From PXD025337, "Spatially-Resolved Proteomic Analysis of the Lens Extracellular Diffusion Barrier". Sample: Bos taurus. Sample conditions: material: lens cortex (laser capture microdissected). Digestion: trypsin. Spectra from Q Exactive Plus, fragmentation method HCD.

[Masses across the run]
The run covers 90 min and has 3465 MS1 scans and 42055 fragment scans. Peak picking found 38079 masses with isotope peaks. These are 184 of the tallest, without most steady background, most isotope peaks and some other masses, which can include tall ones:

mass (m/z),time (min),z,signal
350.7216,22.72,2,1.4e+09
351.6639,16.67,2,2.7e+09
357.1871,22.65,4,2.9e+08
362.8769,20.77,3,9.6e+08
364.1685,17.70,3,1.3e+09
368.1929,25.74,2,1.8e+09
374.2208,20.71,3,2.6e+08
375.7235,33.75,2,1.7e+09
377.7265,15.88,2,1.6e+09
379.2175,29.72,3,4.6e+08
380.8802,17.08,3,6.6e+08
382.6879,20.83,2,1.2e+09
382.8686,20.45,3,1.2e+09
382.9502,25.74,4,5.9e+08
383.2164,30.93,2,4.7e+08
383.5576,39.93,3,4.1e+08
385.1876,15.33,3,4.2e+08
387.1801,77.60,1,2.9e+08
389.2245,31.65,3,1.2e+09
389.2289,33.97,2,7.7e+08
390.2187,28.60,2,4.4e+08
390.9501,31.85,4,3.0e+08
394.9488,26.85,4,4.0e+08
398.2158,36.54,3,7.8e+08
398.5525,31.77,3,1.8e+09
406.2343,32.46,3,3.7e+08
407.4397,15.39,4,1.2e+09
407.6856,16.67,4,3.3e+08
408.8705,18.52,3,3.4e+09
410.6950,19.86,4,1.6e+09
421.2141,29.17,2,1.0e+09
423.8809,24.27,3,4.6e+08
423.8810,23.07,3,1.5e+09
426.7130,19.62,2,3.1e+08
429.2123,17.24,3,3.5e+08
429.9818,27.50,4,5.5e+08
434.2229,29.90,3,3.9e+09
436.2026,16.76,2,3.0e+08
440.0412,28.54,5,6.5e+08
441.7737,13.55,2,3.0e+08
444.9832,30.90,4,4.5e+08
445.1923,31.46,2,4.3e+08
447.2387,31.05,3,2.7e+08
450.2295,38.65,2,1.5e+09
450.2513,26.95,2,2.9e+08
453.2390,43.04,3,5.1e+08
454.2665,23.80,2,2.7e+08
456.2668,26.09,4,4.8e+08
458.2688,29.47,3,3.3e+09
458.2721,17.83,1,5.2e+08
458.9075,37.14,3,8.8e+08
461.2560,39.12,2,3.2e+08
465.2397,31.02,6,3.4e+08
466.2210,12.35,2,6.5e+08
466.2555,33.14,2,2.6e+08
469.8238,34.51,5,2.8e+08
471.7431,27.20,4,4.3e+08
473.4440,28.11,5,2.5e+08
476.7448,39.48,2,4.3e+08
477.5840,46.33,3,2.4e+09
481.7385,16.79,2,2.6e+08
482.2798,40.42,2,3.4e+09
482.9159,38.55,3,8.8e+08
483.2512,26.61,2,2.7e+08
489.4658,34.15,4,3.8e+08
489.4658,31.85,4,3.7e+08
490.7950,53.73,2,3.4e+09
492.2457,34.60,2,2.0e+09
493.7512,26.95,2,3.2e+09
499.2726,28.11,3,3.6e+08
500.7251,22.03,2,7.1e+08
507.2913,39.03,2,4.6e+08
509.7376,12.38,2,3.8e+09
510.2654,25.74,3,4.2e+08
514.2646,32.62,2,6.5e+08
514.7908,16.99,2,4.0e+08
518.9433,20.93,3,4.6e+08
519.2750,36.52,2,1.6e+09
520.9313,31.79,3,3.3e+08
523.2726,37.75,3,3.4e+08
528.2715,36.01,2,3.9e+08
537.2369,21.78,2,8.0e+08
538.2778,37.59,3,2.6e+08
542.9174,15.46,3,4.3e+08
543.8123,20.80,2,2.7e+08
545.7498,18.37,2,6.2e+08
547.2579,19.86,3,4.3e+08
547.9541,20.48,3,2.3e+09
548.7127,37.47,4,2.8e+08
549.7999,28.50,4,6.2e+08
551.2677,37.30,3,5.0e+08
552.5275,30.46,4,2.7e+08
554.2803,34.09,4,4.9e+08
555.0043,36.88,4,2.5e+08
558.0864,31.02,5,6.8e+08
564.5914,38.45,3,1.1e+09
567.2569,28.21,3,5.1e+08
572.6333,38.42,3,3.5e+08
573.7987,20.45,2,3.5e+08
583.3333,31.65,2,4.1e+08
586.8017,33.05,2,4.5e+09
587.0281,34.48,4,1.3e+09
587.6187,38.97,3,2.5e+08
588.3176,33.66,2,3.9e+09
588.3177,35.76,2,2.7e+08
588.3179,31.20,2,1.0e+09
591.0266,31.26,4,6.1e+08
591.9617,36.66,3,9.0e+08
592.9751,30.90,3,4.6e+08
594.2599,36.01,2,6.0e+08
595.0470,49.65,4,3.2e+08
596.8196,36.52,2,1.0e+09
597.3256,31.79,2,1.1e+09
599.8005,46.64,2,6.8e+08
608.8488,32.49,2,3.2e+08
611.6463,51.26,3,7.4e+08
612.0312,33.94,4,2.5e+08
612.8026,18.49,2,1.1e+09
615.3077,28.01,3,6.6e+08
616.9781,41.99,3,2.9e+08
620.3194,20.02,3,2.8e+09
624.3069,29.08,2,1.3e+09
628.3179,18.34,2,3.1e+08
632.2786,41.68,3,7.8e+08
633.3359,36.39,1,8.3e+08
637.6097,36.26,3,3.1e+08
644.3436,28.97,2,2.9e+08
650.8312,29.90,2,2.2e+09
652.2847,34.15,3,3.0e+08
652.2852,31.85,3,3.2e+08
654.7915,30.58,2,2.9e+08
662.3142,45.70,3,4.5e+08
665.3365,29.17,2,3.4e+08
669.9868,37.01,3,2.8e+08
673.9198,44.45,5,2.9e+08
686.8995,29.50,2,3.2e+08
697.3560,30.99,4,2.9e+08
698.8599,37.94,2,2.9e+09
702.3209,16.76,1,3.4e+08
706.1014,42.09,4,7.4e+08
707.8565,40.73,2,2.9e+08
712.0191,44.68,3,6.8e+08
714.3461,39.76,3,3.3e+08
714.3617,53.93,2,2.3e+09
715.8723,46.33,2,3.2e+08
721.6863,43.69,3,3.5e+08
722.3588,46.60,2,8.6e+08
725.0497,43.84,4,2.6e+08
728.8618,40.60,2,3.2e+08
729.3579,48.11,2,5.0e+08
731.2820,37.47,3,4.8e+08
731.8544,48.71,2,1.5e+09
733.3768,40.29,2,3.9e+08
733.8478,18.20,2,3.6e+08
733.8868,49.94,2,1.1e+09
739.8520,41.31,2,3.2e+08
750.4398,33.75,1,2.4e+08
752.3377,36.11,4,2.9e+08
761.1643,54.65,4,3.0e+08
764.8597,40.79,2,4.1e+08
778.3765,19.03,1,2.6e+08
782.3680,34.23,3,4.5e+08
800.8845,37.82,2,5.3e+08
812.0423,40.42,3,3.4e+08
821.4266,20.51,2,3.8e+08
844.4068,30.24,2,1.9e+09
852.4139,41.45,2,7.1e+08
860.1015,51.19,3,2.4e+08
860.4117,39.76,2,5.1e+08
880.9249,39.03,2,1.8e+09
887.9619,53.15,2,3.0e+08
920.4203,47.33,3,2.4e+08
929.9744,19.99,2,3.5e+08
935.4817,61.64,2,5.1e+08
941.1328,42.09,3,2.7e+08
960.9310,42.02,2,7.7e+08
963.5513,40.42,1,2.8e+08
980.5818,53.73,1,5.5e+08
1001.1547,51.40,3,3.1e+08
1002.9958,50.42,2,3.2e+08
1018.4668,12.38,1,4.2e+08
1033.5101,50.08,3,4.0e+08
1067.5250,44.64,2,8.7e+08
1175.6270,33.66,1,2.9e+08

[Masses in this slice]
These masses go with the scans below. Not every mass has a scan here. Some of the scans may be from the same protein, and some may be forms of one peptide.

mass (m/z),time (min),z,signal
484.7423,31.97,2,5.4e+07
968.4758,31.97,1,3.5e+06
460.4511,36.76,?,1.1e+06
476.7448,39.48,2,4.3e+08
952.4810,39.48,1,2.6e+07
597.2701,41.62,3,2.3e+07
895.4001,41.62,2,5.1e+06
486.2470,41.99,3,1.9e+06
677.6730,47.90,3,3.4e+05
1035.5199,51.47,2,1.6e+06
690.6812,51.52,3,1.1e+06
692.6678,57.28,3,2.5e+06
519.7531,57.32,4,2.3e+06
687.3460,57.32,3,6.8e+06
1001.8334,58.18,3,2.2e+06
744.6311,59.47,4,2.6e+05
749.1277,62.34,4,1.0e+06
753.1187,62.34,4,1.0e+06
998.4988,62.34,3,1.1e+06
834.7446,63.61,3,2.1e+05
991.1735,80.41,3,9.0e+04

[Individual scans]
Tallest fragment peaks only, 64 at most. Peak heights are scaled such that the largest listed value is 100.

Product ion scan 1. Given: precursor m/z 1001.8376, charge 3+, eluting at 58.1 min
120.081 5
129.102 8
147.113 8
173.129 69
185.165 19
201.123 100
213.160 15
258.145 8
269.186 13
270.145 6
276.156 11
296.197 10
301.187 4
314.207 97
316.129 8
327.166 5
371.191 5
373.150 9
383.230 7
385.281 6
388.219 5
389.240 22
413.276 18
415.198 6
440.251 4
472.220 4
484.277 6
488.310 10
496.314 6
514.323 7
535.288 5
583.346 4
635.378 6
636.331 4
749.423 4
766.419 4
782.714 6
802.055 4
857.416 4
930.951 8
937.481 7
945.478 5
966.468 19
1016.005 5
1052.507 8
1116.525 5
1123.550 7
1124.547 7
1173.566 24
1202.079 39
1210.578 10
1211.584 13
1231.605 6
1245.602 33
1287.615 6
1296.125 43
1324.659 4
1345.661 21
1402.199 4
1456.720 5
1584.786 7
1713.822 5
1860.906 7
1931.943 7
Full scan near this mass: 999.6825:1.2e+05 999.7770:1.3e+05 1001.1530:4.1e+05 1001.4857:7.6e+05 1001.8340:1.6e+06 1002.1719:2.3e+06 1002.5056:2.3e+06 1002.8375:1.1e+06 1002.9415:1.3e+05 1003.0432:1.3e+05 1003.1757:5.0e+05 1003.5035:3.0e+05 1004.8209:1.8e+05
Interpreted peaks:
y1 +K: 147.113
y2 +E: 276.156
y3 +L: 389.240
y4 +V: 488.310
y5 +F: 635.378
y6 +M: 766.419
y12: 1456.720
y13 +Q: 1584.786
y14 +E: 1713.822
y14^2+: 857.416
y15 +F: 1860.906
y15^2+: 930.951
y16 +A: 1931.943
y16^2+: 966.468
y17^2+ +V: 1016.005
y19^2+ +PW(diox): 1173.566
y20^2+ +G: 1202.079
y21^2+ +S: 1245.602
y22^2+ +T: 1296.125
y23^2+ +V: 1345.661
y24^2+ +I: 1402.199
b2 +SI: 201.123
b3 +I: 314.207
b4 +V: 413.276
b5 +T: 514.323
y1-H2O: 129.102
y2-H2O: 258.145
y18-NH3^2+: 1116.525
y22-NH3^2+: 1287.615
b3-H2O: 296.197
b5-H2O: 496.314
b6-H2O: 583.346
a2: 173.129
a4: 385.281
internal-IV-CO: 185.165
internal-IV: 213.160
internal-PW(diox): 316.129
internal-GPW(diox): 373.150
internal-PW(diox)V: 415.198
internal-GPW(diox)V: 472.220
imm(F): 120.081
Leading candidate: SIIVTSGPW(diox)VAFEQSNFRGEMFVLEK
Est. probability: 0.85
Not ruled out: nothing close
From: Beta-crystallin B1 (CRYBB1, P07318)

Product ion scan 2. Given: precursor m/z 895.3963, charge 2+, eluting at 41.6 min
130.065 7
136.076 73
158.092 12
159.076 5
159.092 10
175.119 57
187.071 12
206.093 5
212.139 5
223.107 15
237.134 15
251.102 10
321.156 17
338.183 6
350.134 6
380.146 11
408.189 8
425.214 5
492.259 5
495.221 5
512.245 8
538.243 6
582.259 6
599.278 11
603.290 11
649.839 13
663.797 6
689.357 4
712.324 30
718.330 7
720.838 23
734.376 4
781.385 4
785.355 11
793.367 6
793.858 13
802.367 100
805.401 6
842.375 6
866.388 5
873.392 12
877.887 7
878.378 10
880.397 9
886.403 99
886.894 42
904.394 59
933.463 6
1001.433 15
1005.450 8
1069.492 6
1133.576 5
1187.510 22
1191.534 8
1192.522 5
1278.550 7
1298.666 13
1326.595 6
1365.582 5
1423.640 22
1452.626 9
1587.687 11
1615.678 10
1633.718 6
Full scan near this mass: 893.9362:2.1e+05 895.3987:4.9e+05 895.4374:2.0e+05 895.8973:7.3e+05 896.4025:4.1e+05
Interpreted peaks:
y1 +R: 175.119
y2 +Y: 338.183
y3 +S: 425.214
y4 +S: 512.245
y5 +S: 599.278
y6 +W: 785.355
y7 +T: 886.403
y8 +D: 1001.433
y9 +W: 1187.510
y11^2+ +PR: 720.838
y12^2+ +Y: 802.367
b2 +GE: 187.071
b3 +Y: 350.134
b5 +PR: 603.290
b7 +WD: 904.394
b8 +T: 1005.450
b9 +W: 1191.534
b10 +S: 1278.550
b11 +S: 1365.582
b12 +S: 1452.626
b13 +Y: 1615.678
y1-NH3: 158.092
y2-NH3: 321.156
y3-NH3: 408.189
y4-NH3: 495.221
y5-NH3: 582.259
y10-NH3: 1326.595
y10-NH3^2+: 663.797
y11-NH3: 1423.640
y11-NH3^2+: 712.324
y12-H2O^2+: 793.367
y12-NH3^2+: 793.858
a2: 159.076
a13: 1587.687
p-NH3^2+: 886.894
internal-SY-CO: 223.107
internal-SY: 251.102
imm(Y): 136.076
imm(W): 159.092
Leading candidate: GEYPRWDTWSSSYR
Est. probability: 0.90
Not ruled out: nothing close
From: Beta-crystallin B1 (CRYBB1, P07318)

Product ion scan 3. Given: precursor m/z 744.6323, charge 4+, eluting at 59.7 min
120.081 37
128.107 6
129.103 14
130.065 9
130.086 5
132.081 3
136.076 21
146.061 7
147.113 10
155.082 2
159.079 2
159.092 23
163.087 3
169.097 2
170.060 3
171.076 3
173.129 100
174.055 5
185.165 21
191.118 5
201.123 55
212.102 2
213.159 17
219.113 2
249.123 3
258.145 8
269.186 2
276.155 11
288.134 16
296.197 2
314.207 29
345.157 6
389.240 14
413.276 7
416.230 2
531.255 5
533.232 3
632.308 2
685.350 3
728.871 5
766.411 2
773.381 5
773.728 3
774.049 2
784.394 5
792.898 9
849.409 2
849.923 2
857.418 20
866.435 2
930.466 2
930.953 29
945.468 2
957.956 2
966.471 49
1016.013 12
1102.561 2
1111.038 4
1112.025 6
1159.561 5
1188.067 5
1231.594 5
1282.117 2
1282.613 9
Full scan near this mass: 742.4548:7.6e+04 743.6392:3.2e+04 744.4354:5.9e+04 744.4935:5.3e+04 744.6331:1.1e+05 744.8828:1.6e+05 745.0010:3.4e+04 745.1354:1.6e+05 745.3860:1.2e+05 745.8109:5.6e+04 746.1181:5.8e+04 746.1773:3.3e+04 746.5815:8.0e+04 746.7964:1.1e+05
Compared with scan 1, the neutral mass is about 27.99 Da lighter. The peaks in common include that scan's y1, y2, y3, y6, y14^2+, y15^2+, y16^2+ and y17^2+. Shifted by that mass, divided by the ion's charge: scan 1's y19^2+ to 1159.561, y21^2+ to 1231.594, y22^2+ to 1282.117.
Interpreted peaks:
y1 +K: 147.113
y2 +E: 276.155
y3 +L: 389.240
y6 +MFV: 766.411
y11^2+: 685.350
y12^2+ +S: 728.871
y13^2+ +Q: 792.898
y14^2+ +E: 857.418
y15^2+ +F: 930.953
y16^2+ +A: 966.471
y17^2+ +V: 1016.013
y18^2+ +W(kyn): 1111.038
y19^2+ +P: 1159.561
y19^3+: 773.381
y21^2+ +SG: 1231.594
y22^2+ +T: 1282.117
b2 +SI: 201.123
b3 +I: 314.207
b4 +V: 413.276
y1-H2O: 129.103
y1-NH3: 130.086
y2-H2O: 258.145
y16-NH3^2+: 957.956
b3-H2O: 296.197
a2: 173.129
internal-GP: 155.082
internal-IV-CO: 185.165
internal-AF-CO: 191.118
internal-IV: 213.159
internal-AF: 219.113
internal-PW(kyn): 288.134
internal-GPW(kyn): 345.157
imm(F): 120.081
imm(W): 159.092
Leading candidate: SIIVTSGPW(kyn)VAFEQSNFRGEMFVLEK
Est. probability: 0.90
Not ruled out: nothing close
From: Beta-crystallin B1 (CRYBB1, P07318)

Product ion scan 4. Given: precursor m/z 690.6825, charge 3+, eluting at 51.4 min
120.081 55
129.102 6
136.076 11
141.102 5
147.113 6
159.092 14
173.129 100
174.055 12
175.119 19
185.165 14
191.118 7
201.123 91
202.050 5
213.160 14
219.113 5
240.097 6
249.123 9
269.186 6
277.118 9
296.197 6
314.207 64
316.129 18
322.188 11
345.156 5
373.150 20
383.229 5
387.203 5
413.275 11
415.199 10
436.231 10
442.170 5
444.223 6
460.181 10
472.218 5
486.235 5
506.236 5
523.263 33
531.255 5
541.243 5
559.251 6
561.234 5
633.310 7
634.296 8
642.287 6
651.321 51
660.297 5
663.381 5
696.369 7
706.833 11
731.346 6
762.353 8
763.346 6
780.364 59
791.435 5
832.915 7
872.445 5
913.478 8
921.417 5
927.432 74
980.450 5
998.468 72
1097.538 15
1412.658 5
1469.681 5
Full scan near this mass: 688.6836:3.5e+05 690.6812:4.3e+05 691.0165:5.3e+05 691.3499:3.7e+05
Relative to scan 1, this peptide measures about 933.47 Da lighter. Recurring here: scan 1's b2, b3 and b4. Moved by the same mass: that scan's y12 to 523.263 (y4 here), y13 to 651.321 (y5 here), y14 to 780.364 (y6 here), y15 to 927.432 (y7 here), y16 to 998.468 (y8 here).
Interpreted peaks:
y1 +R: 175.119
y2 +F: 322.188
y3 +N: 436.231
y4 +S: 523.263
y5 +Q: 651.321
y6 +E: 780.364
y7 +F: 927.432
y8 +A: 998.468
y9 +V: 1097.538
y11 +PW(diox): 1412.658
y11^2+: 706.833
y12 +G: 1469.681
b2 +SI: 201.123
b3 +I: 314.207
b4 +V: 413.275
y4-NH3: 506.236
y5-H2O: 633.310
y5-NH3: 634.296
y6-H2O: 762.353
y8-H2O: 980.450
b3-H2O: 296.197
a2: 173.129
internal-IV-CO: 185.165
internal-AF-CO: 191.118
internal-IV: 213.160
internal-AF: 219.113
internal-FE-CO: 249.123
internal-FE: 277.118
internal-PW(diox): 316.129
internal-GPW(diox): 373.150
internal-PW(diox)V: 415.199
internal-SGPW(diox): 460.181
internal-GPW(diox)V: 472.218
internal-PW(diox)VA: 486.235
imm(F): 120.081
imm(W): 159.092
Leading candidate: SIIVTSGPW(diox)VAFEQSNFR
Est. probability: 0.90
Not ruled out: nothing close
From: Beta-crystallin B1 (CRYBB1, P07318)

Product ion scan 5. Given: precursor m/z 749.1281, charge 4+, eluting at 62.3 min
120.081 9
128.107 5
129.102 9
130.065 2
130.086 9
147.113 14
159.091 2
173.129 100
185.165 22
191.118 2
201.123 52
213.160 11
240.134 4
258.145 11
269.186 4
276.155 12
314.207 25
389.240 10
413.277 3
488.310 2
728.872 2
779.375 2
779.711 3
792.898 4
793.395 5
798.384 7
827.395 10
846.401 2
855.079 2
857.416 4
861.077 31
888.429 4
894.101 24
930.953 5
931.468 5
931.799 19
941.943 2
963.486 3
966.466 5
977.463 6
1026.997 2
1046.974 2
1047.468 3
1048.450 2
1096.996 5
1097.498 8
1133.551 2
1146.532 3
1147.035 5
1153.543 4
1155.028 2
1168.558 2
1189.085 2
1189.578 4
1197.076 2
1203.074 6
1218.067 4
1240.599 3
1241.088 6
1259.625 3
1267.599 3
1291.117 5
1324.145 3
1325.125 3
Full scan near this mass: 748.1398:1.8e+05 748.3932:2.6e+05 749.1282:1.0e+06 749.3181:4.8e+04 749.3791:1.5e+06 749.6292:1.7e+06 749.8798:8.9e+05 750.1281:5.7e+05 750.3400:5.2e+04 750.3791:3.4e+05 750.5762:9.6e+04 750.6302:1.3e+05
Compared with scan 1, this peptide measures about 10.01 Da lighter. Recurring here: scan 1's b2, b3, b4, y1, y2, y3 and y4. Moved by the same mass, divided by the ion's charge: that scan's y19^2+ to 1168.558, y20^2+ to 1197.076, y21^2+ to 1240.599, y22^2+ to 1291.117.
Interpreted peaks:
y1 +K: 147.113
y2 +E: 276.155
y3 +L: 389.240
y4 +V: 488.310
y12^2+: 728.872
y13^2+ +Q: 792.898
y15^2+ +FE(na): 941.943
y16^2+ +A: 977.463
y17^2+ +V: 1026.997
y19^2+ +PW: 1168.558
y19^3+: 779.375
y20^2+ +G: 1197.076
y20^3+: 798.384
y21^2+ +S: 1240.599
y21^3+: 827.395
y22^2+ +T: 1291.117
y22^3+: 861.077
y23^3+ +V: 894.101
y24^3+ +I: 931.799
b2 +SI: 201.123
b3 +I: 314.207
b4 +V: 413.277
y1-H2O: 129.102
y1-NH3: 130.086
y2-H2O: 258.145
a2: 173.129
internal-IV-CO: 185.165
internal-IV: 213.160
imm(F): 120.081
imm(W): 159.091
y19^3+ isotope: 779.711
y13^2+ isotope: 793.395
Leading candidate: SIIVTSGPWVAFEQSNFRGEMFVLEK with a sodium ion in place of a proton (+21.982 Da) (unlocalised)
Est. probability: 0.90
Not ruled out: nothing close
From: Beta-crystallin B1 (CRYBB1, P07318)

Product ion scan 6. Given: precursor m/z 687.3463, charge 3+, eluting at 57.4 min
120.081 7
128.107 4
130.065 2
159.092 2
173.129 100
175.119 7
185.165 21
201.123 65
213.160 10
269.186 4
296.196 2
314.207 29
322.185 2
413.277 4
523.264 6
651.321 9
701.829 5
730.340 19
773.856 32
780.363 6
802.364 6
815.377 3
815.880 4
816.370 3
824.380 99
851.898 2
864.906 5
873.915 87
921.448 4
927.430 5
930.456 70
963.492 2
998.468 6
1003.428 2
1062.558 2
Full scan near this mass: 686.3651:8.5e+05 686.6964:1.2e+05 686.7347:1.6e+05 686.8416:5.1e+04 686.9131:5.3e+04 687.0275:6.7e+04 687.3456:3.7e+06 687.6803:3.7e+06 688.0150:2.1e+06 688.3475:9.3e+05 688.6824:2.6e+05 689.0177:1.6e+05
Interpreted peaks: no assignments
Leading candidate: unidentified

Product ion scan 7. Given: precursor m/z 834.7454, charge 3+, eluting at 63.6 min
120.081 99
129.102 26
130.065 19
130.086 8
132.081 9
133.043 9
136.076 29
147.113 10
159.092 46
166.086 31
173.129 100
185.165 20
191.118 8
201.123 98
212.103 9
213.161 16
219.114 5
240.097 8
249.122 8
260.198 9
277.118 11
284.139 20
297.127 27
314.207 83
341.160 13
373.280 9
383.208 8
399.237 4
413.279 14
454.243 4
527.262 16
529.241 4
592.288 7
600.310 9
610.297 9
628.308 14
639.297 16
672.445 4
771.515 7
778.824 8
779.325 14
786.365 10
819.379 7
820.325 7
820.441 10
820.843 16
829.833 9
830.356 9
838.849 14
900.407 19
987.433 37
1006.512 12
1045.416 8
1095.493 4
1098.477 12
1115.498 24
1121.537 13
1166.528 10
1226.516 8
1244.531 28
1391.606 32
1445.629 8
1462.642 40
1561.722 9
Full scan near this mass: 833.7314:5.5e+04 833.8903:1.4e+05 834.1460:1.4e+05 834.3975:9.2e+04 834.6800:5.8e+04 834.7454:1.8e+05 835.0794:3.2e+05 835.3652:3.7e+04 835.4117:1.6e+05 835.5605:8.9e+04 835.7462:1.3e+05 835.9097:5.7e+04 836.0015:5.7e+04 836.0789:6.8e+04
Relative to scan 4, this peptide measures about 432.19 Da heavier. Shared peaks include that scan's b2, b3 and b4.
Interpreted peaks:
y1 +F: 166.086
y2 +M: 297.127
y5 +RGE: 639.297
y6 +F: 786.365
y7 +N: 900.407
y8 +S: 987.433
y9 +Q: 1115.498
y10 +E: 1244.531
y11 +F: 1391.606
y12 +A: 1462.642
y13 +V: 1561.722
b2 +SI: 201.123
b3 +I: 314.207
b4 +V: 413.279
y9-NH3: 1098.477
y10-H2O: 1226.516
y12-NH3: 1445.629
a2: 173.129
internal-IV-CO: 185.165
internal-AF-CO: 191.118
internal-IV: 213.161
internal-AF: 219.114
internal-FE-CO: 249.122
internal-FE: 277.118
internal-PW: 284.139
internal-GPW: 341.160
internal-PWV: 383.208
internal-PWVA: 454.243
imm(F): 120.081
imm(W): 159.092
Leading candidate: SIIVTSGPWVAFEQSNFRGEMF
Est. probability: 0.99
Not ruled out: nothing close
From: Beta-crystallin B1 (CRYBB1, P07318)

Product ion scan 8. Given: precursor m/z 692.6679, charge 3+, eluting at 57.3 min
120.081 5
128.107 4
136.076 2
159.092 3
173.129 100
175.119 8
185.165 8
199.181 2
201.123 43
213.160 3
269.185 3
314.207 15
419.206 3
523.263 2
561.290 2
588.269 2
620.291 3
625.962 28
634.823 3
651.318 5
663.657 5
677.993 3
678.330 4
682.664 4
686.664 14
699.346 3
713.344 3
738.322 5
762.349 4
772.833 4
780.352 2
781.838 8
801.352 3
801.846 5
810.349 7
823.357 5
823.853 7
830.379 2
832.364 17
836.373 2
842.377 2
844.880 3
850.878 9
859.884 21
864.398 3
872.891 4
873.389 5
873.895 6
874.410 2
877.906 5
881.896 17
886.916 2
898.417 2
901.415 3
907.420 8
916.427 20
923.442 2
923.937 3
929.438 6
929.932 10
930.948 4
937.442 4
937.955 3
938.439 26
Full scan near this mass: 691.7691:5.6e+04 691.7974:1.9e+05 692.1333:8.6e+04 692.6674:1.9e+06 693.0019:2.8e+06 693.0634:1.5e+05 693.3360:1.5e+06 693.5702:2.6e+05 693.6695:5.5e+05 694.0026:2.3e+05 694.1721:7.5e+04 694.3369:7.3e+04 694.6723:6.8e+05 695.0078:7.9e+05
Interpreted peaks:
y1 +R: 175.119
y4 +SNF: 523.263
y5 +Q: 651.318
y12^2+: 738.322
y13^2+ +S: 781.838
y14^2+ +T: 832.364
y15^2+ +V: 881.896
y15^3+: 588.269
y16^2+ +I: 938.439
y16^3+: 625.962
y17^3+ +I: 663.657
b2 +SI: 201.123
b3 +I: 314.207
y3-NH3: 419.206
y13-H2O^2+: 772.833
y14-H2O^2+: 823.357
y14-NH3^2+: 823.853
y15-H2O^2+: 872.891
y15-NH3^2+: 873.389
y16-H2O^2+: 929.438
y16-NH3^2+: 929.932
a2: 173.129
p-H2O^3+: 686.664
internal-IV-CO: 185.165
internal-IV: 213.160
imm(F): 120.081
imm(W): 159.092
y15-NH3^2+ isotope: 873.895
Leading candidate: SIIVTSGPWVAFEQSNFR, carrying a calcium ion in place of two protons (+37.947 Da) at an undetermined site
Est. probability: 0.40
Not ruled out: nothing close
From: Beta-crystallin B1 (CRYBB1, P07318), if the peptide is right

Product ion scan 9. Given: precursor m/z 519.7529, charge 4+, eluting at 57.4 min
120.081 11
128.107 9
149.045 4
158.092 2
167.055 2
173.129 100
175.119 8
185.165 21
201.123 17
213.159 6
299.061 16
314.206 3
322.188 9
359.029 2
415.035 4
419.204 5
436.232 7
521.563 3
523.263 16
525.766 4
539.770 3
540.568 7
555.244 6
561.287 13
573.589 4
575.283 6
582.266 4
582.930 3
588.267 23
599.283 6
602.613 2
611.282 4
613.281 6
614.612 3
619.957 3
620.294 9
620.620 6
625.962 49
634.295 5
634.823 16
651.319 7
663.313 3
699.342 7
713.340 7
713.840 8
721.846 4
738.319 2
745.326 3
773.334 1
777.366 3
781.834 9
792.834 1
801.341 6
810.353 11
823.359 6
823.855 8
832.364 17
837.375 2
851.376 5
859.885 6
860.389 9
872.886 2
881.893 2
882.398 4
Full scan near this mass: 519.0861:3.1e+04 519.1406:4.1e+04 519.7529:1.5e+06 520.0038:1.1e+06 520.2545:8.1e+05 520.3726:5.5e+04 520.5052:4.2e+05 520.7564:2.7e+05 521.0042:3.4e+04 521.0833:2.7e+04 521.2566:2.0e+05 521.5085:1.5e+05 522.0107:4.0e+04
Compared with scan 4, this peptide measures about 5.96 Da heavier. Shared peaks include scan 4's b2, b3, y1, y2, y3, y4 and y5.
Interpreted peaks:
y1 +R: 175.119
y2 +F: 322.188
y3 +N: 436.232
y4 +S: 523.263
y5 +Q: 651.319
y12^2+: 738.319
y13^2+ +S: 781.834
y14^2+ +T: 832.364
y15^2+ +V: 881.893
b2 +SI: 201.123
b3 +I: 314.206
y1-NH3: 158.092
y3-NH3: 419.204
y5-NH3: 634.295
y13-NH3^2+: 773.334
y14-H2O^2+: 823.359
y14-NH3^2+: 823.855
y15-H2O^2+: 872.886
a2: 173.129
internal-IV-CO: 185.165
internal-IV: 213.159
imm(F): 120.081
y15^2+ isotope: 882.398
Leading candidate: SIIVTSGPWVAFEQSNFR with a calcium ion in place of two protons (+37.947 Da); the site is not settled
Est. probability: 0.90
Not ruled out: nothing close
From: Beta-crystallin B1 (CRYBB1, P07318)

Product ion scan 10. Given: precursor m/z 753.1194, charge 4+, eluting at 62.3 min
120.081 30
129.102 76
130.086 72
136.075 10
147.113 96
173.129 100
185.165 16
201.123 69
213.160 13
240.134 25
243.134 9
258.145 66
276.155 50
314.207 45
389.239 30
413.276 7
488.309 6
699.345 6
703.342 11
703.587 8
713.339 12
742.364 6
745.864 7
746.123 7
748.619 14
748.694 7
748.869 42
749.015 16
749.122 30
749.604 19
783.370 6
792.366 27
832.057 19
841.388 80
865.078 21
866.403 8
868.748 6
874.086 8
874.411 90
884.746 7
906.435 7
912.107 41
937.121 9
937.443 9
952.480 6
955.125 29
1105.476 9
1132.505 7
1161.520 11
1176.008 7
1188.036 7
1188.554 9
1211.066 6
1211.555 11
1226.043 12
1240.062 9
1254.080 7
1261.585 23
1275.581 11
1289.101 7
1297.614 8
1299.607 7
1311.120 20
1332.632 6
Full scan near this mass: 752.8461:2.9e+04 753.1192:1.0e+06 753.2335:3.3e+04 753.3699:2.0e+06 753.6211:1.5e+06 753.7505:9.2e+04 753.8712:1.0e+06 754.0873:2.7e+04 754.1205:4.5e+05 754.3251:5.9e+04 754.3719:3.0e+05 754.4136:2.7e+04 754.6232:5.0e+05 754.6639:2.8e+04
Interpreted peaks:
y1 +K: 147.113
y2 +E: 276.155
y3 +L: 389.239
y4 +V: 488.309
y8: 952.480
y22^3+: 866.403
y24^3+ +IV: 937.121
b2 +SI: 201.123
b3 +I: 314.207
b4 +V: 413.276
b21^2+: 1188.036
b22^2+ +F: 1261.585
b23^2+ +V: 1311.120
y1-H2O: 129.102
y1-NH3: 130.086
y2-H2O: 258.145
y21-NH3^2+: 1240.062
a2: 173.129
p-H2O^4+: 748.619
p-NH3^4+: 748.869
internal-IV-CO: 185.165
internal-IV: 213.160
internal-LE: 243.134
imm(F): 120.081
p-NH3^4+ isotope: 749.122
Leading candidate: SIIVTSGPWVAFEQSNFRGEMFVLEK and a calcium ion in place of two protons (+37.947 Da), position not fixed by the fragments
Est. probability: 0.40
Not ruled out: nothing close
From: Beta-crystallin B1 (CRYBB1, P07318), if the peptide is right

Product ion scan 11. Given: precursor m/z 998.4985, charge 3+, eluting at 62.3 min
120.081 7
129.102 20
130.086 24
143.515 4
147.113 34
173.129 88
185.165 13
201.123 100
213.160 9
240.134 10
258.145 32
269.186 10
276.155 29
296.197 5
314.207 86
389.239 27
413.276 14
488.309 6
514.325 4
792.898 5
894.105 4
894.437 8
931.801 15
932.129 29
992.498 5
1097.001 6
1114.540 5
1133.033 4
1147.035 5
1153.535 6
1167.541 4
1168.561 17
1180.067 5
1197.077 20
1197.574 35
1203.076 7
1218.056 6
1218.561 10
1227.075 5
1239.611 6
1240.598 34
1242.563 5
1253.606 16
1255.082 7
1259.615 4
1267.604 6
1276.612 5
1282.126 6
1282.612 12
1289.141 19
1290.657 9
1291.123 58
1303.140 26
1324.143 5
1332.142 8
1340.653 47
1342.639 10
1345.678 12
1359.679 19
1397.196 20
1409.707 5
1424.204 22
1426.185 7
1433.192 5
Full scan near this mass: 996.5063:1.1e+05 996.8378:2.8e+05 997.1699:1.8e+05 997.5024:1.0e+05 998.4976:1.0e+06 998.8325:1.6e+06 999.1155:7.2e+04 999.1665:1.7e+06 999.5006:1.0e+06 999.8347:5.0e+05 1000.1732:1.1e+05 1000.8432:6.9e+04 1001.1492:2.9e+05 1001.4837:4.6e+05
The same neutral mass as scan 5, in a different charge state and at about the same time. The peaks in common include that scan's y4, y13^2+, y19^2+, y20^2+, y21^2+, y22^2+, y23^3+ and y24^3+.
Interpreted peaks:
y1 +K: 147.113
y2 +E: 276.155
y3 +L: 389.239
y4 +V: 488.309
y13^2+: 792.898
y19^2+: 1168.561
y20^2+ +G: 1197.077
y21^2+ +S: 1240.598
y22^2+ +T: 1291.123
y23^2+ +V: 1340.653
y23^3+: 894.105
y24^2+ +I: 1397.196
y24^3+: 931.801
b2 +SI: 201.123
b3 +I: 314.207
b4 +V: 413.276
b5 +T: 514.325
b13: 1409.707
b20^2+: 1114.540
b21^2+ +M: 1180.067
b22^2+ +F: 1253.606
b23^2+ +V: 1303.140
b24^2+ +L: 1359.679
b25^2+ +E: 1424.204
y1-H2O: 129.102
y1-NH3: 130.086
y2-H2O: 258.145
y22-H2O^2+: 1282.126
y22-NH3^2+: 1282.612
y23-NH3^2+: 1332.142
b3-H2O: 296.197
a2: 173.129
p-H2O^3+: 992.498
internal-IV-CO: 185.165
internal-IV: 213.160
imm(F): 120.081
y23^3+ isotope: 894.437
y24^3+ isotope: 932.129
y20^2+ isotope: 1197.574
Leading candidate: SIIVTSGPWVAFEQSNFRGEMFVLEK + a sodium ion in place of a proton (+21.982 Da) (site open)
Est. probability: 0.90
Not ruled out: nothing close
From: Beta-crystallin B1 (CRYBB1, P07318)

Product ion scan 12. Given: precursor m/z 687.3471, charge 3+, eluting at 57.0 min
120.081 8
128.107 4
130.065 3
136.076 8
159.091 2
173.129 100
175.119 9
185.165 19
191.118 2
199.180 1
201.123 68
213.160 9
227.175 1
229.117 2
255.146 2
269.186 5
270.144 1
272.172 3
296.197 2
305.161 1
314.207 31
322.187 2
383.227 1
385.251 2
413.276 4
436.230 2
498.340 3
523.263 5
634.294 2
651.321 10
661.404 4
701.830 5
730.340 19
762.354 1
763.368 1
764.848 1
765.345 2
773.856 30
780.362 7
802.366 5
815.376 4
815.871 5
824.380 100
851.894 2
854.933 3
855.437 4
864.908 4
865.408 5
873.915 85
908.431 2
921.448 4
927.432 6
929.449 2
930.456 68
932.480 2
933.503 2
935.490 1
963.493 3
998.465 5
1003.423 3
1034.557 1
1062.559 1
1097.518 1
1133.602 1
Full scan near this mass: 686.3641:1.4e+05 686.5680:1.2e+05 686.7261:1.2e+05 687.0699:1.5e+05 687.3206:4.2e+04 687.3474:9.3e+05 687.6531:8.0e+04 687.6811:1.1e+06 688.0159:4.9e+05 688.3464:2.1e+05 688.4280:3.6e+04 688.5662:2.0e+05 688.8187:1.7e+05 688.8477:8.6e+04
Interpreted peaks: no assignments
Leading candidate: no peptide assigned

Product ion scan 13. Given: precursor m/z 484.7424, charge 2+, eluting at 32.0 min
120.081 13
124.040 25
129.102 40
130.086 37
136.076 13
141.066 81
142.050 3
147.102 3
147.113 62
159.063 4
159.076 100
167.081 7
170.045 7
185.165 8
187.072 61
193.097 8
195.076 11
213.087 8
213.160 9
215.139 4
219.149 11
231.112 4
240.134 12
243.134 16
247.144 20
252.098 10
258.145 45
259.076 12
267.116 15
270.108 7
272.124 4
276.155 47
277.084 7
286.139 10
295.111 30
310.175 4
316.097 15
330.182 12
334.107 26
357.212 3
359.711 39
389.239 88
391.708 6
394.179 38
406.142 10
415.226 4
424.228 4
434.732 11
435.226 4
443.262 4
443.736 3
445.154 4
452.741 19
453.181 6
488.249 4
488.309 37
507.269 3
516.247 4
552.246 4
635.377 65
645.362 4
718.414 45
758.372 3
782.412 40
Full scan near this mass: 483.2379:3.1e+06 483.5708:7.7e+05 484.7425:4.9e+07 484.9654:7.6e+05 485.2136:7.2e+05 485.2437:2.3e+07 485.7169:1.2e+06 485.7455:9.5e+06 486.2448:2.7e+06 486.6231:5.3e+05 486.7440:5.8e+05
Compared with scan 3, the neutral mass is about 2007.03 Da lighter. Shared peaks include that scan's y1, y2 and y3.
Interpreted peaks:
y1 +K: 147.113
y2 +E: 276.155
y3 +L: 389.239
y4 +V: 488.309
y5 +F: 635.377
y6 +M(ox): 782.412
y6^2+: 391.708
b2 +GE: 187.072
b3 +M(ox): 334.107
y1-H2O: 129.102
y1-NH3: 130.086
y2-H2O: 258.145
y6-CH4SO: 718.414
y6-CH4SO^2+: 359.711
b3-CH4SO: 270.108
b3-H2O: 316.097
b5-CH4SO: 516.247
b7-CH4SO: 758.372
a2: 159.076
p-CH4SO^2+: 452.741
internal-VL-CO: 185.165
internal-VL: 213.160
internal-LE-CO: 215.139
internal-FV-CO: 219.149
internal-LE: 243.134
internal-FV: 247.144
internal-EM(ox)-H2O: 259.076
internal-M(ox)F-CO: 267.116
internal-EM(ox): 277.084
internal-M(ox)F: 295.111
internal-M(ox)FV: 394.179
imm(F): 120.081
Leading candidate: GEM(ox)FVLEK
Est. probability: 0.99
Not ruled out: nothing close
From: Beta-crystallin B1 (CRYBB1, P07318)

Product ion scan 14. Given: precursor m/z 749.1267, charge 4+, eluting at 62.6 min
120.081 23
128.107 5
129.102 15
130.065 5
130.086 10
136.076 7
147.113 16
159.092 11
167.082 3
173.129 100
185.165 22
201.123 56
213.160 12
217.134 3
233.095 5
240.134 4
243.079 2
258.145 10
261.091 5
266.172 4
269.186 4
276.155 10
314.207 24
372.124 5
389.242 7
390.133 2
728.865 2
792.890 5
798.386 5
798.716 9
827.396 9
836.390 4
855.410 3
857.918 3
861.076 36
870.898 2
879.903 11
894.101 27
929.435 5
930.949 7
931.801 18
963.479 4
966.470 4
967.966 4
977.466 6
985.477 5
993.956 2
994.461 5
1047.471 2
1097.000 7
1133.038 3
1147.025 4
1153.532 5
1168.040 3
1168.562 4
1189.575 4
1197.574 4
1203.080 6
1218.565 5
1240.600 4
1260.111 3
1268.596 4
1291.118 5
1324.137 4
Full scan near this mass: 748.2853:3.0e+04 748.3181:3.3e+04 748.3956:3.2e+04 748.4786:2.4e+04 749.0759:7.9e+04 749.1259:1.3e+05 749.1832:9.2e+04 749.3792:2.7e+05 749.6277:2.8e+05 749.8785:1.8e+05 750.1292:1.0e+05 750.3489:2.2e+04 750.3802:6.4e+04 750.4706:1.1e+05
Same neutral mass and time as scan 5, whose y19^2+, y20^3+, y21^2+, y21^3+, y22^2+, y22^3+, y23^3+ and y24^3+ recur. So this is probably the same peptide, although on its own this scan gives no match.
Interpreted peaks: no assignments
Leading candidate: no confident match

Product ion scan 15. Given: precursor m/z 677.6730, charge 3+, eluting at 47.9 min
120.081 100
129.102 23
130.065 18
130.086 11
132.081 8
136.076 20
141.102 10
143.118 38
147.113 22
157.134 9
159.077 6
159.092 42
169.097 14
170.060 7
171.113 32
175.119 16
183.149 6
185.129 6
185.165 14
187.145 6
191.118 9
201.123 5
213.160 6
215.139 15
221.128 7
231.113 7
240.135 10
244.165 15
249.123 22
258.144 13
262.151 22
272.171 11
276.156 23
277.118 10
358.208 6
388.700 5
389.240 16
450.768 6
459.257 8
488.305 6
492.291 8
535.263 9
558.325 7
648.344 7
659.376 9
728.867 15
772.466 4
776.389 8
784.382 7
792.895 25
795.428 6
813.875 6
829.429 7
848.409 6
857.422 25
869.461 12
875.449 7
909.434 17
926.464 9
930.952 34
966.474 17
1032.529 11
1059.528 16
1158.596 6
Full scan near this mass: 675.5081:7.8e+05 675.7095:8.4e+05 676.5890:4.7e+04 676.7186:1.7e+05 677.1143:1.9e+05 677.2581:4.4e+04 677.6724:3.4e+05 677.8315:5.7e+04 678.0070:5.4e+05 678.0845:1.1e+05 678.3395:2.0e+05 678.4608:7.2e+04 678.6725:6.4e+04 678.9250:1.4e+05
Compared with scan 3, this peptide measures about 944.50 Da lighter. Shared peaks include scan 3's y1, y2, y3, y12^2+, y13^2+, y14^2+, y15^2+ and y16^2+.
Interpreted peaks:
y1 +K: 147.113
y2 +E: 276.156
y3 +L: 389.240
y4 +V: 488.305
y12^2+: 728.867
y13^2+ +Q: 792.895
y14^2+ +E: 857.422
y15^2+ +F: 930.952
y16^2+ +A: 966.474
b2 +VA: 171.113
y1-H2O: 129.102
y1-NH3: 130.086
y2-H2O: 258.144
y13-NH3^2+: 784.382
y14-H2O^2+: 848.409
a2: 143.118
internal-VL-CO: 185.165
internal-VL: 213.160
internal-FE-CO: 249.123
internal-FE: 277.118
imm(F): 120.081
Leading candidate: VAFEQSNFRGEMFVLEK
Est. probability: 0.99
Not ruled out: nothing close
From: Beta-crystallin B1 (CRYBB1, P07318)

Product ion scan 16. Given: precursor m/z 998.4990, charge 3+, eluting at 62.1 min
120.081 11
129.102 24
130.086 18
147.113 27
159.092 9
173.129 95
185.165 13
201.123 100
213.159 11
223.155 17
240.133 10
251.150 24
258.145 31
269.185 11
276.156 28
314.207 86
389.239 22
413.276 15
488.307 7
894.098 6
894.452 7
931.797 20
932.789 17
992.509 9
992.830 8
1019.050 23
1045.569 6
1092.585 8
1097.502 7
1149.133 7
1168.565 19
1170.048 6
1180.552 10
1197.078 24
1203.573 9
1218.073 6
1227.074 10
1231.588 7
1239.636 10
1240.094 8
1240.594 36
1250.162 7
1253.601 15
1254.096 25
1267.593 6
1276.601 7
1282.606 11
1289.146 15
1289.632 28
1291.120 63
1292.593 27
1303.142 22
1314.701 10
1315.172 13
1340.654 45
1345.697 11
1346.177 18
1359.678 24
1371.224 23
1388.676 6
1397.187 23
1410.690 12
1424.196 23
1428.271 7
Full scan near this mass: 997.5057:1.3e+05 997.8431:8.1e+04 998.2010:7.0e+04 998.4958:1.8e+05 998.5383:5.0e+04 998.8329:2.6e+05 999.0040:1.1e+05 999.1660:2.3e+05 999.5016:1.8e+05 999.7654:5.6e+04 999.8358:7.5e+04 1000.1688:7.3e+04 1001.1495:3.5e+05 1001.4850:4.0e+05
Interpreted peaks:
y1 +K: 147.113
y2 +E: 276.156
y3 +L: 389.239
y4 +V: 488.307
y19^2+: 1168.565
y20^2+ +G: 1197.078
y21^2+ +S: 1240.594
y22^2+ +T: 1291.120
y23^2+ +V: 1340.654
y23^3+: 894.098
y24^2+ +I: 1397.187
y24^3+: 931.797
b2 +SI: 201.123
b3 +I: 314.207
b4 +V: 413.276
b22^2+: 1253.601
b23^2+ +V: 1303.142
b24^2+ +L: 1359.678
b25^2+ +E: 1424.196
y1-H2O: 129.102
y1-NH3: 130.086
y2-H2O: 258.145
y21-H2O^2+: 1231.588
y22-NH3^2+: 1282.606
y24-NH3^2+: 1388.676
a2: 173.129
p-H2O^3+: 992.509
p-NH3^3+: 992.830
internal-IV-CO: 185.165
internal-IV: 213.159
imm(F): 120.081
imm(W): 159.092
b22^2+ isotope: 1254.096
Leading candidate: SIIVTSGPWVAFEQSNFRGEMFVLEK plus a sodium ion in place of a proton (+21.982 Da), site not determined
Est. probability: 0.40
Not ruled out: nothing close
From: Beta-crystallin B1 (CRYBB1, P07318), if the peptide is right

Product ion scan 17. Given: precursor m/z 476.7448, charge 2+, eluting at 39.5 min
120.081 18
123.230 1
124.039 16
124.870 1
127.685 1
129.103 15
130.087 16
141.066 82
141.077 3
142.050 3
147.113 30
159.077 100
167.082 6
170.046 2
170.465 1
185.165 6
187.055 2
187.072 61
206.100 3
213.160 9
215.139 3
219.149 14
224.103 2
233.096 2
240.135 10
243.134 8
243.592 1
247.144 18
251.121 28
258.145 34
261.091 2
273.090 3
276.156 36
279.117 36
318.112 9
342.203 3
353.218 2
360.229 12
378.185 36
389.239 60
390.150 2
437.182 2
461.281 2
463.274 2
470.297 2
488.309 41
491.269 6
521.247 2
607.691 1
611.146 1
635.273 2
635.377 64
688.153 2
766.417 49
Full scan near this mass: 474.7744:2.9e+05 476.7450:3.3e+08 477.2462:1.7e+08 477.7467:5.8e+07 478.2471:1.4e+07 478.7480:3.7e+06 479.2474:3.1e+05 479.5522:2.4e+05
Compared with scan 13, this peptide measures about 16.00 Da lighter. Recurring here: scan 13's b2, y1, y2, y3, y4 and y5. Moved by the same mass: scan 13's b3 to 318.112, y6 to 766.417.
Interpreted peaks:
y1 +K: 147.113
y2 +E: 276.156
y3 +L: 389.239
y4 +V: 488.309
y5 +F: 635.377
y6 +M: 766.417
b2 +GE: 187.072
b3 +M: 318.112
y1-H2O: 129.103
y1-NH3: 130.087
y2-H2O: 258.145
y4-H2O: 470.297
a2: 159.077
internal-VL-CO: 185.165
internal-VL: 213.160
internal-LE-CO: 215.139
internal-FV-CO: 219.149
internal-EM-CO: 233.096
internal-LE: 243.134
internal-FV: 247.144
internal-MF-CO: 251.121
internal-EM: 261.091
internal-MF: 279.117
internal-VLE: 342.203
internal-FVL: 360.229
internal-MFV: 378.185
internal-MFVL: 491.269
imm(F): 120.081
Leading candidate: GEMFVLEK
Est. probability: 0.99
Not ruled out: nothing close
From: Beta-crystallin B1 (CRYBB1, P07318)

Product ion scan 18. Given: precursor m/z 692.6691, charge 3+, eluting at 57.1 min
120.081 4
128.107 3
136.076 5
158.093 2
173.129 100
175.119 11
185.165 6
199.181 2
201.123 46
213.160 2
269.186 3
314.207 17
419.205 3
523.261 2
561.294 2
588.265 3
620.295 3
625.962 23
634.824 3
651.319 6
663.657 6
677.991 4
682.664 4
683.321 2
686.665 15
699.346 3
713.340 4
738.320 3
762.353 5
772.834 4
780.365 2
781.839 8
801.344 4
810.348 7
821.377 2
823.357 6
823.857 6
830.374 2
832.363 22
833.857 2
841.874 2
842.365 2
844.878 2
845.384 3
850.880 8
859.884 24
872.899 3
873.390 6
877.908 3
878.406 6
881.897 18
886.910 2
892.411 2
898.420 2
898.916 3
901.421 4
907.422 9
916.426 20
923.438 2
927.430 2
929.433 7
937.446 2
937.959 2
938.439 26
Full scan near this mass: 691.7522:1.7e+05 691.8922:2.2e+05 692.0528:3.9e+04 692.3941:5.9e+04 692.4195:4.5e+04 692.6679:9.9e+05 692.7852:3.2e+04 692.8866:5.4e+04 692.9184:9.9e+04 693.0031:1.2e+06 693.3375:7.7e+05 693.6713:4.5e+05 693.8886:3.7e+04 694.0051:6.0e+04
The same neutral mass and time as scan 9, whose b2, b3, y4, y5, y12^2+, y13^2+, y14^2+ and y15^2+ are here too. So this is probably the same peptide, although on its own this scan gives no match.
Interpreted peaks: no assignments
Leading candidate: no peptide assigned

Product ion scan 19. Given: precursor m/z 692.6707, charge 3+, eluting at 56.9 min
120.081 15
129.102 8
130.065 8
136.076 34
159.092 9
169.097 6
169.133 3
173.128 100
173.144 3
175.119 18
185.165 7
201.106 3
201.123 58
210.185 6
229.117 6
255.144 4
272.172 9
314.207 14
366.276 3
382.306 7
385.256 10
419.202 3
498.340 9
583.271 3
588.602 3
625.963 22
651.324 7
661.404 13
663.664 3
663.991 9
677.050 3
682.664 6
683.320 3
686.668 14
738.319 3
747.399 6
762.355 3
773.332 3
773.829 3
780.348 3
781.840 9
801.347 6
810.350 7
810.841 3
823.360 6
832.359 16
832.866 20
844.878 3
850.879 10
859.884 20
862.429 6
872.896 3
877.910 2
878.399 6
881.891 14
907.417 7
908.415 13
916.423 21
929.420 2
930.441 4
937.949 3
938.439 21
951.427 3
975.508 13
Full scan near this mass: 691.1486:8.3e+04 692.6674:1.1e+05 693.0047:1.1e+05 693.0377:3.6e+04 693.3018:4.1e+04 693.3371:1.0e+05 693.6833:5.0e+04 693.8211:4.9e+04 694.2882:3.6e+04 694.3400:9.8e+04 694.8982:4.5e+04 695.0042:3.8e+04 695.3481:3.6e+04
Interpreted peaks:
y1 +R: 175.119
y5: 651.324
y12^2+: 738.319
y13^2+ +S: 781.840
y14^2+ +T: 832.359
y15^2+ +V: 881.891
y16^2+ +I: 938.439
y16^3+: 625.963
b2 +SI: 201.123
b3 +I: 314.207
y3-NH3: 419.202
y13-NH3^2+: 773.332
y14-H2O^2+: 823.360
y15-H2O^2+: 872.896
y16-H2O^2+: 929.420
a2: 173.128
p-H2O^3+: 686.668
imm(F): 120.081
imm(W): 159.092
y13-NH3^2+ isotope: 773.829
y14^2+ isotope: 832.866
Leading candidate: SIIVTSGPWVAFEQSNFR with a potassium ion in place of a proton (+37.956 Da); the site is not settled
Est. probability: 0.40
Not ruled out: nothing close
From: Beta-crystallin B1 (CRYBB1, P07318), if the peptide is right

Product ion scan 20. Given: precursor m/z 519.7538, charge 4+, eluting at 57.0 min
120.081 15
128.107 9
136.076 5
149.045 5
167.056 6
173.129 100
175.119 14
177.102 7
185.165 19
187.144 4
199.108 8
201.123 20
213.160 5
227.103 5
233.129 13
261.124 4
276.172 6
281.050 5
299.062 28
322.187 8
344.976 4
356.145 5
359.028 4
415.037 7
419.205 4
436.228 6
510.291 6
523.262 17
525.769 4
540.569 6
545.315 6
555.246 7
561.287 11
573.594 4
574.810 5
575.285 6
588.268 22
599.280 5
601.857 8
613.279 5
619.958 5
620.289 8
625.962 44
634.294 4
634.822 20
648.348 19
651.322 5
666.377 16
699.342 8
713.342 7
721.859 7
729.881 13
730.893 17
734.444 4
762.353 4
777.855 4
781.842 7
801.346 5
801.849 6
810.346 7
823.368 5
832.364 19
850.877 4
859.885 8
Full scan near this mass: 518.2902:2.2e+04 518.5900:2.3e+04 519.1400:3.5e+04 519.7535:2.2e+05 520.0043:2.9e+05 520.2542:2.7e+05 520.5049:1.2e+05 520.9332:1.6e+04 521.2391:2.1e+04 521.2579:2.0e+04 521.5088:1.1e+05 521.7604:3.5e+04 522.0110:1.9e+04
Interpreted peaks:
y1 +R: 175.119
y2 +F: 322.187
y3 +N: 436.228
y4 +S: 523.262
y5 +Q: 651.322
y13^2+: 781.842
y14^2+ +T: 832.364
b2 +SI: 201.123
y3-NH3: 419.205
y5-NH3: 634.294
a2: 173.129
imm(F): 120.081
Leading candidate: SIIVTSGPWVAFEQSNFR with a calcium ion in place of two protons (+37.947 Da) (unlocalised)
Est. probability: 0.40
Not ruled out: nothing close
From: Beta-crystallin B1 (CRYBB1, P07318), if the peptide is right

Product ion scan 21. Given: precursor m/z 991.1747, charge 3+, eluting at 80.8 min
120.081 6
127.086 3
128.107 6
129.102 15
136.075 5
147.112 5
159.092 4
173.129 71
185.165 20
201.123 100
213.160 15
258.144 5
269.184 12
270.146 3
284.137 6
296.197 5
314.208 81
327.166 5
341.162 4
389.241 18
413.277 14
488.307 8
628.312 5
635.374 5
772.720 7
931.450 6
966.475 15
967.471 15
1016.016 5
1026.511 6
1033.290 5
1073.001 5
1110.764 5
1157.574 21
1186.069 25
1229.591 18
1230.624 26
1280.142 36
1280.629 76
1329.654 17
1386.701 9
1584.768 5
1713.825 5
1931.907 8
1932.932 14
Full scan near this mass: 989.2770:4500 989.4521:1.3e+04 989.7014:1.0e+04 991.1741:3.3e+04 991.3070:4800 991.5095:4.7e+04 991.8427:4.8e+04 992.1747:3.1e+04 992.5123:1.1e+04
Compared with scan 3, the neutral mass is about 4.00 Da lighter. Shared peaks include scan 3's b2, b3, b4, y1, y3, y16^2+ and y17^2+. Shifted by that mass, divided by the ion's charge: scan 3's y19^2+ to 1157.574, y21^2+ to 1229.591, y22^2+ to 1280.142.
Interpreted peaks:
y1 +K: 147.112
y3 +LE: 389.241
y4 +V: 488.307
y5 +F: 635.374
y13: 1584.768
y14 +E: 1713.825
y16 +AF: 1931.907
y16^2+: 966.475
y17^2+ +V: 1016.016
y19^2+ +PW: 1157.574
y20^2+ +G: 1186.069
y21^2+ +S: 1229.591
y22^2+ +T: 1280.142
y23^2+ +V: 1329.654
b2 +SI: 201.123
b3 +I: 314.208
b4 +V: 413.277
y1-H2O: 129.102
y2-H2O: 258.144
b3-H2O: 296.197
a2: 173.129
internal-IV-CO: 185.165
internal-IV: 213.160
internal-PW: 284.137
internal-GPW: 341.162
imm(F): 120.081
imm(W): 159.092
Leading candidate: SIIVTSGPWVAFEQSNFRGEMFVLEK
Est. probability: 0.99
Not ruled out: nothing close
From: Beta-crystallin B1 (CRYBB1, P07318)

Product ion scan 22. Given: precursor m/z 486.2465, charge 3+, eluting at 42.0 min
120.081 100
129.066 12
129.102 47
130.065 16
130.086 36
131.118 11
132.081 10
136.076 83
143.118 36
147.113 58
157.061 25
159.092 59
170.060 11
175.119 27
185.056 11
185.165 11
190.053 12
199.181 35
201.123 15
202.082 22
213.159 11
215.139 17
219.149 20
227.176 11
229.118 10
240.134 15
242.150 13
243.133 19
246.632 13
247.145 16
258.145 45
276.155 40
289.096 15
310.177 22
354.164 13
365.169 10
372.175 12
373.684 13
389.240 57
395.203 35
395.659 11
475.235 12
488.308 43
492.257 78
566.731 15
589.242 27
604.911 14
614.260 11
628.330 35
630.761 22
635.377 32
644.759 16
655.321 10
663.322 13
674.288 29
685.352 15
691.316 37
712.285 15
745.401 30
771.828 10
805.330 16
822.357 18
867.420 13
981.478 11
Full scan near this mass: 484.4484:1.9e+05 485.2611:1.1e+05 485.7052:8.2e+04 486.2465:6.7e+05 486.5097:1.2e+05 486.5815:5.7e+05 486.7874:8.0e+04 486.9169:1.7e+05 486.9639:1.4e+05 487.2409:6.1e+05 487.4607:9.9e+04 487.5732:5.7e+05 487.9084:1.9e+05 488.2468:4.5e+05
Compared with scan 17, this peptide measures about 504.24 Da heavier. Recurring here: scan 17's y1, y2, y3, y4 and y5. Shifted by that mass: that scan's b2 to 691.316 (b6 here), b3 to 822.357 (b7 here).
Interpreted peaks:
y1 +K: 147.113
y2 +E: 276.155
y3 +L: 389.240
y4 +V: 488.308
y5 +F: 635.377
y10^2+: 628.330
y11^2+ +N: 685.352
b2 +SN: 202.082
b6: 691.316
b7 +M: 822.357
y1-H2O: 129.102
y1-NH3: 130.086
y2-H2O: 258.145
b2-NH3: 185.056
b6-NH3: 674.288
b7-NH3: 805.330
a6: 663.322
imm(F): 120.081
Leading candidate: SNFRGEMFVLEK
Est. probability: 0.99
Not ruled out: nothing close
From: Beta-crystallin B1 (CRYBB1, P07318)

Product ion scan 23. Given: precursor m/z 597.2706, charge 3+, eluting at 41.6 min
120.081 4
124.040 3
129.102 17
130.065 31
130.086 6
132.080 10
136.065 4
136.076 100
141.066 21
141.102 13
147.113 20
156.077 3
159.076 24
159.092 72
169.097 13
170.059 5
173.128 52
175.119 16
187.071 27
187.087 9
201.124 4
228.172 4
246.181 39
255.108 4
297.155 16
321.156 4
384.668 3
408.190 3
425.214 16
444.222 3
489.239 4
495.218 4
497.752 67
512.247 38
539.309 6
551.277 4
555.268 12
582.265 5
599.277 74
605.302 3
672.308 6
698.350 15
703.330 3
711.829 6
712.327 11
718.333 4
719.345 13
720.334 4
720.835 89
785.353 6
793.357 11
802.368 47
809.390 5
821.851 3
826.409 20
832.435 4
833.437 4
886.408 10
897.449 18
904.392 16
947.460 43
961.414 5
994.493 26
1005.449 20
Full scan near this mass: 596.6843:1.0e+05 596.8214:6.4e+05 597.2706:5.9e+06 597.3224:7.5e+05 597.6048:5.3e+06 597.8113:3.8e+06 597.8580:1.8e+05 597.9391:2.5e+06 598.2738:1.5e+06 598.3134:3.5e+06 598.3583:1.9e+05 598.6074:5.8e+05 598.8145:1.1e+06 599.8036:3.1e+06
The same neutral mass as scan 2, at another charge and at about the same time. Shared peaks include scan 2's y1, y3, y4, y5, y6, y7, y11^2+ and y12^2+.
Interpreted peaks:
y1 +R: 175.119
y3 +SY: 425.214
y4 +S: 512.247
y5 +S: 599.277
y6 +W: 785.353
y7 +T: 886.408
y10^2+ +RWD: 672.308
y11^2+ +P: 720.835
y12^2+ +Y: 802.368
b2 +GE: 187.071
b7: 904.392
b8 +T: 1005.449
y2-NH3: 321.156
y3-NH3: 408.190
y4-NH3: 495.218
y6-NH3^2+: 384.668
y11-H2O^2+: 711.829
y11-NH3^2+: 712.327
y12-H2O^2+: 793.357
a2: 159.076
internal-PRWD: 555.268
imm(Y): 136.076
imm(W): 159.092
Leading candidate: GEYPRWDTWSSSYR
Est. probability: 0.99
Not ruled out: nothing close
From: Beta-crystallin B1 (CRYBB1, P07318)
Probable co-eluting peptide: SIPAQFFQEK [z=2] - y1 147.113, b2 201.124, y5 698.350, y6 826.409, y7 897.449, y8 994.493

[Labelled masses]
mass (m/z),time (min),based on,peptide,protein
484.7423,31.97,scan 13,GEM(ox)FVLEK,CRYBB1
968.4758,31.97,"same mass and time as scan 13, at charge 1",GEM(ox)FVLEK,CRYBB1
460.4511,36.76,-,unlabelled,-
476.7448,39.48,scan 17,GEMFVLEK,CRYBB1
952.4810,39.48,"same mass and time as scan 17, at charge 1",GEMFVLEK,CRYBB1
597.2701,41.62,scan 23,GEYPRWDTWSSSYR,CRYBB1
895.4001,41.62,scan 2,GEYPRWDTWSSSYR,CRYBB1
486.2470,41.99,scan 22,SNFRGEMFVLEK,CRYBB1
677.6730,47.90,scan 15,VAFEQSNFRGEMFVLEK,CRYBB1
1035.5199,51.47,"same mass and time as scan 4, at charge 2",SIIVTSGPW(diox)VAFEQSNFR,CRYBB1
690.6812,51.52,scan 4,SIIVTSGPW(diox)VAFEQSNFR,CRYBB1
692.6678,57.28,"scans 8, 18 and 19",SIIVTSGPWVAFEQSNFR with a calcium ion in place of two protons (+37.947 Da); the site is not settled (only a guess),"CRYBB1, if the peptide is right"
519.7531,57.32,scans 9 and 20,SIIVTSGPWVAFEQSNFR with a calcium ion in place of two protons (+37.947 Da) (unlocalised),CRYBB1
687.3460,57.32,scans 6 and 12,unlabelled,-
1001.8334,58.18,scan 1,SIIVTSGPW(diox)VAFEQSNFRGEMFVLEK,CRYBB1
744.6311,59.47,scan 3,SIIVTSGPW(kyn)VAFEQSNFRGEMFVLEK,CRYBB1
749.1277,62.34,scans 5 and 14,"SIIVTSGPWVAFEQSNFRGEMFVLEK, carrying a sodium ion in place of a proton (+21.982 Da) at an undetermined site",CRYBB1
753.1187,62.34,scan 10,"SIIVTSGPWVAFEQSNFRGEMFVLEK and a calcium ion in place of two protons (+37.947 Da), position not fixed by the fragments (only a guess)","CRYBB1, if the peptide is right"
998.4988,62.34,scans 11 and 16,"SIIVTSGPWVAFEQSNFRGEMFVLEK and a sodium ion in place of a proton (+21.982 Da), position not fixed by the fragments",CRYBB1
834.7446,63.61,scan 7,SIIVTSGPWVAFEQSNFRGEMF,CRYBB1
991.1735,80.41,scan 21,SIIVTSGPWVAFEQSNFRGEMFVLEK,CRYBB1

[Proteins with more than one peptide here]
- Scans 1, 2, 3, 4, 5, 7, 9, 11, 13, 15, 17, 21, 22 and 23: 7 peptides of Beta-crystallin B1 (CRYBB1, P07318). These scans cover residues 94-133 of its 253 residues. Scans 8, 10, 16, 19 and 20 may belong here too.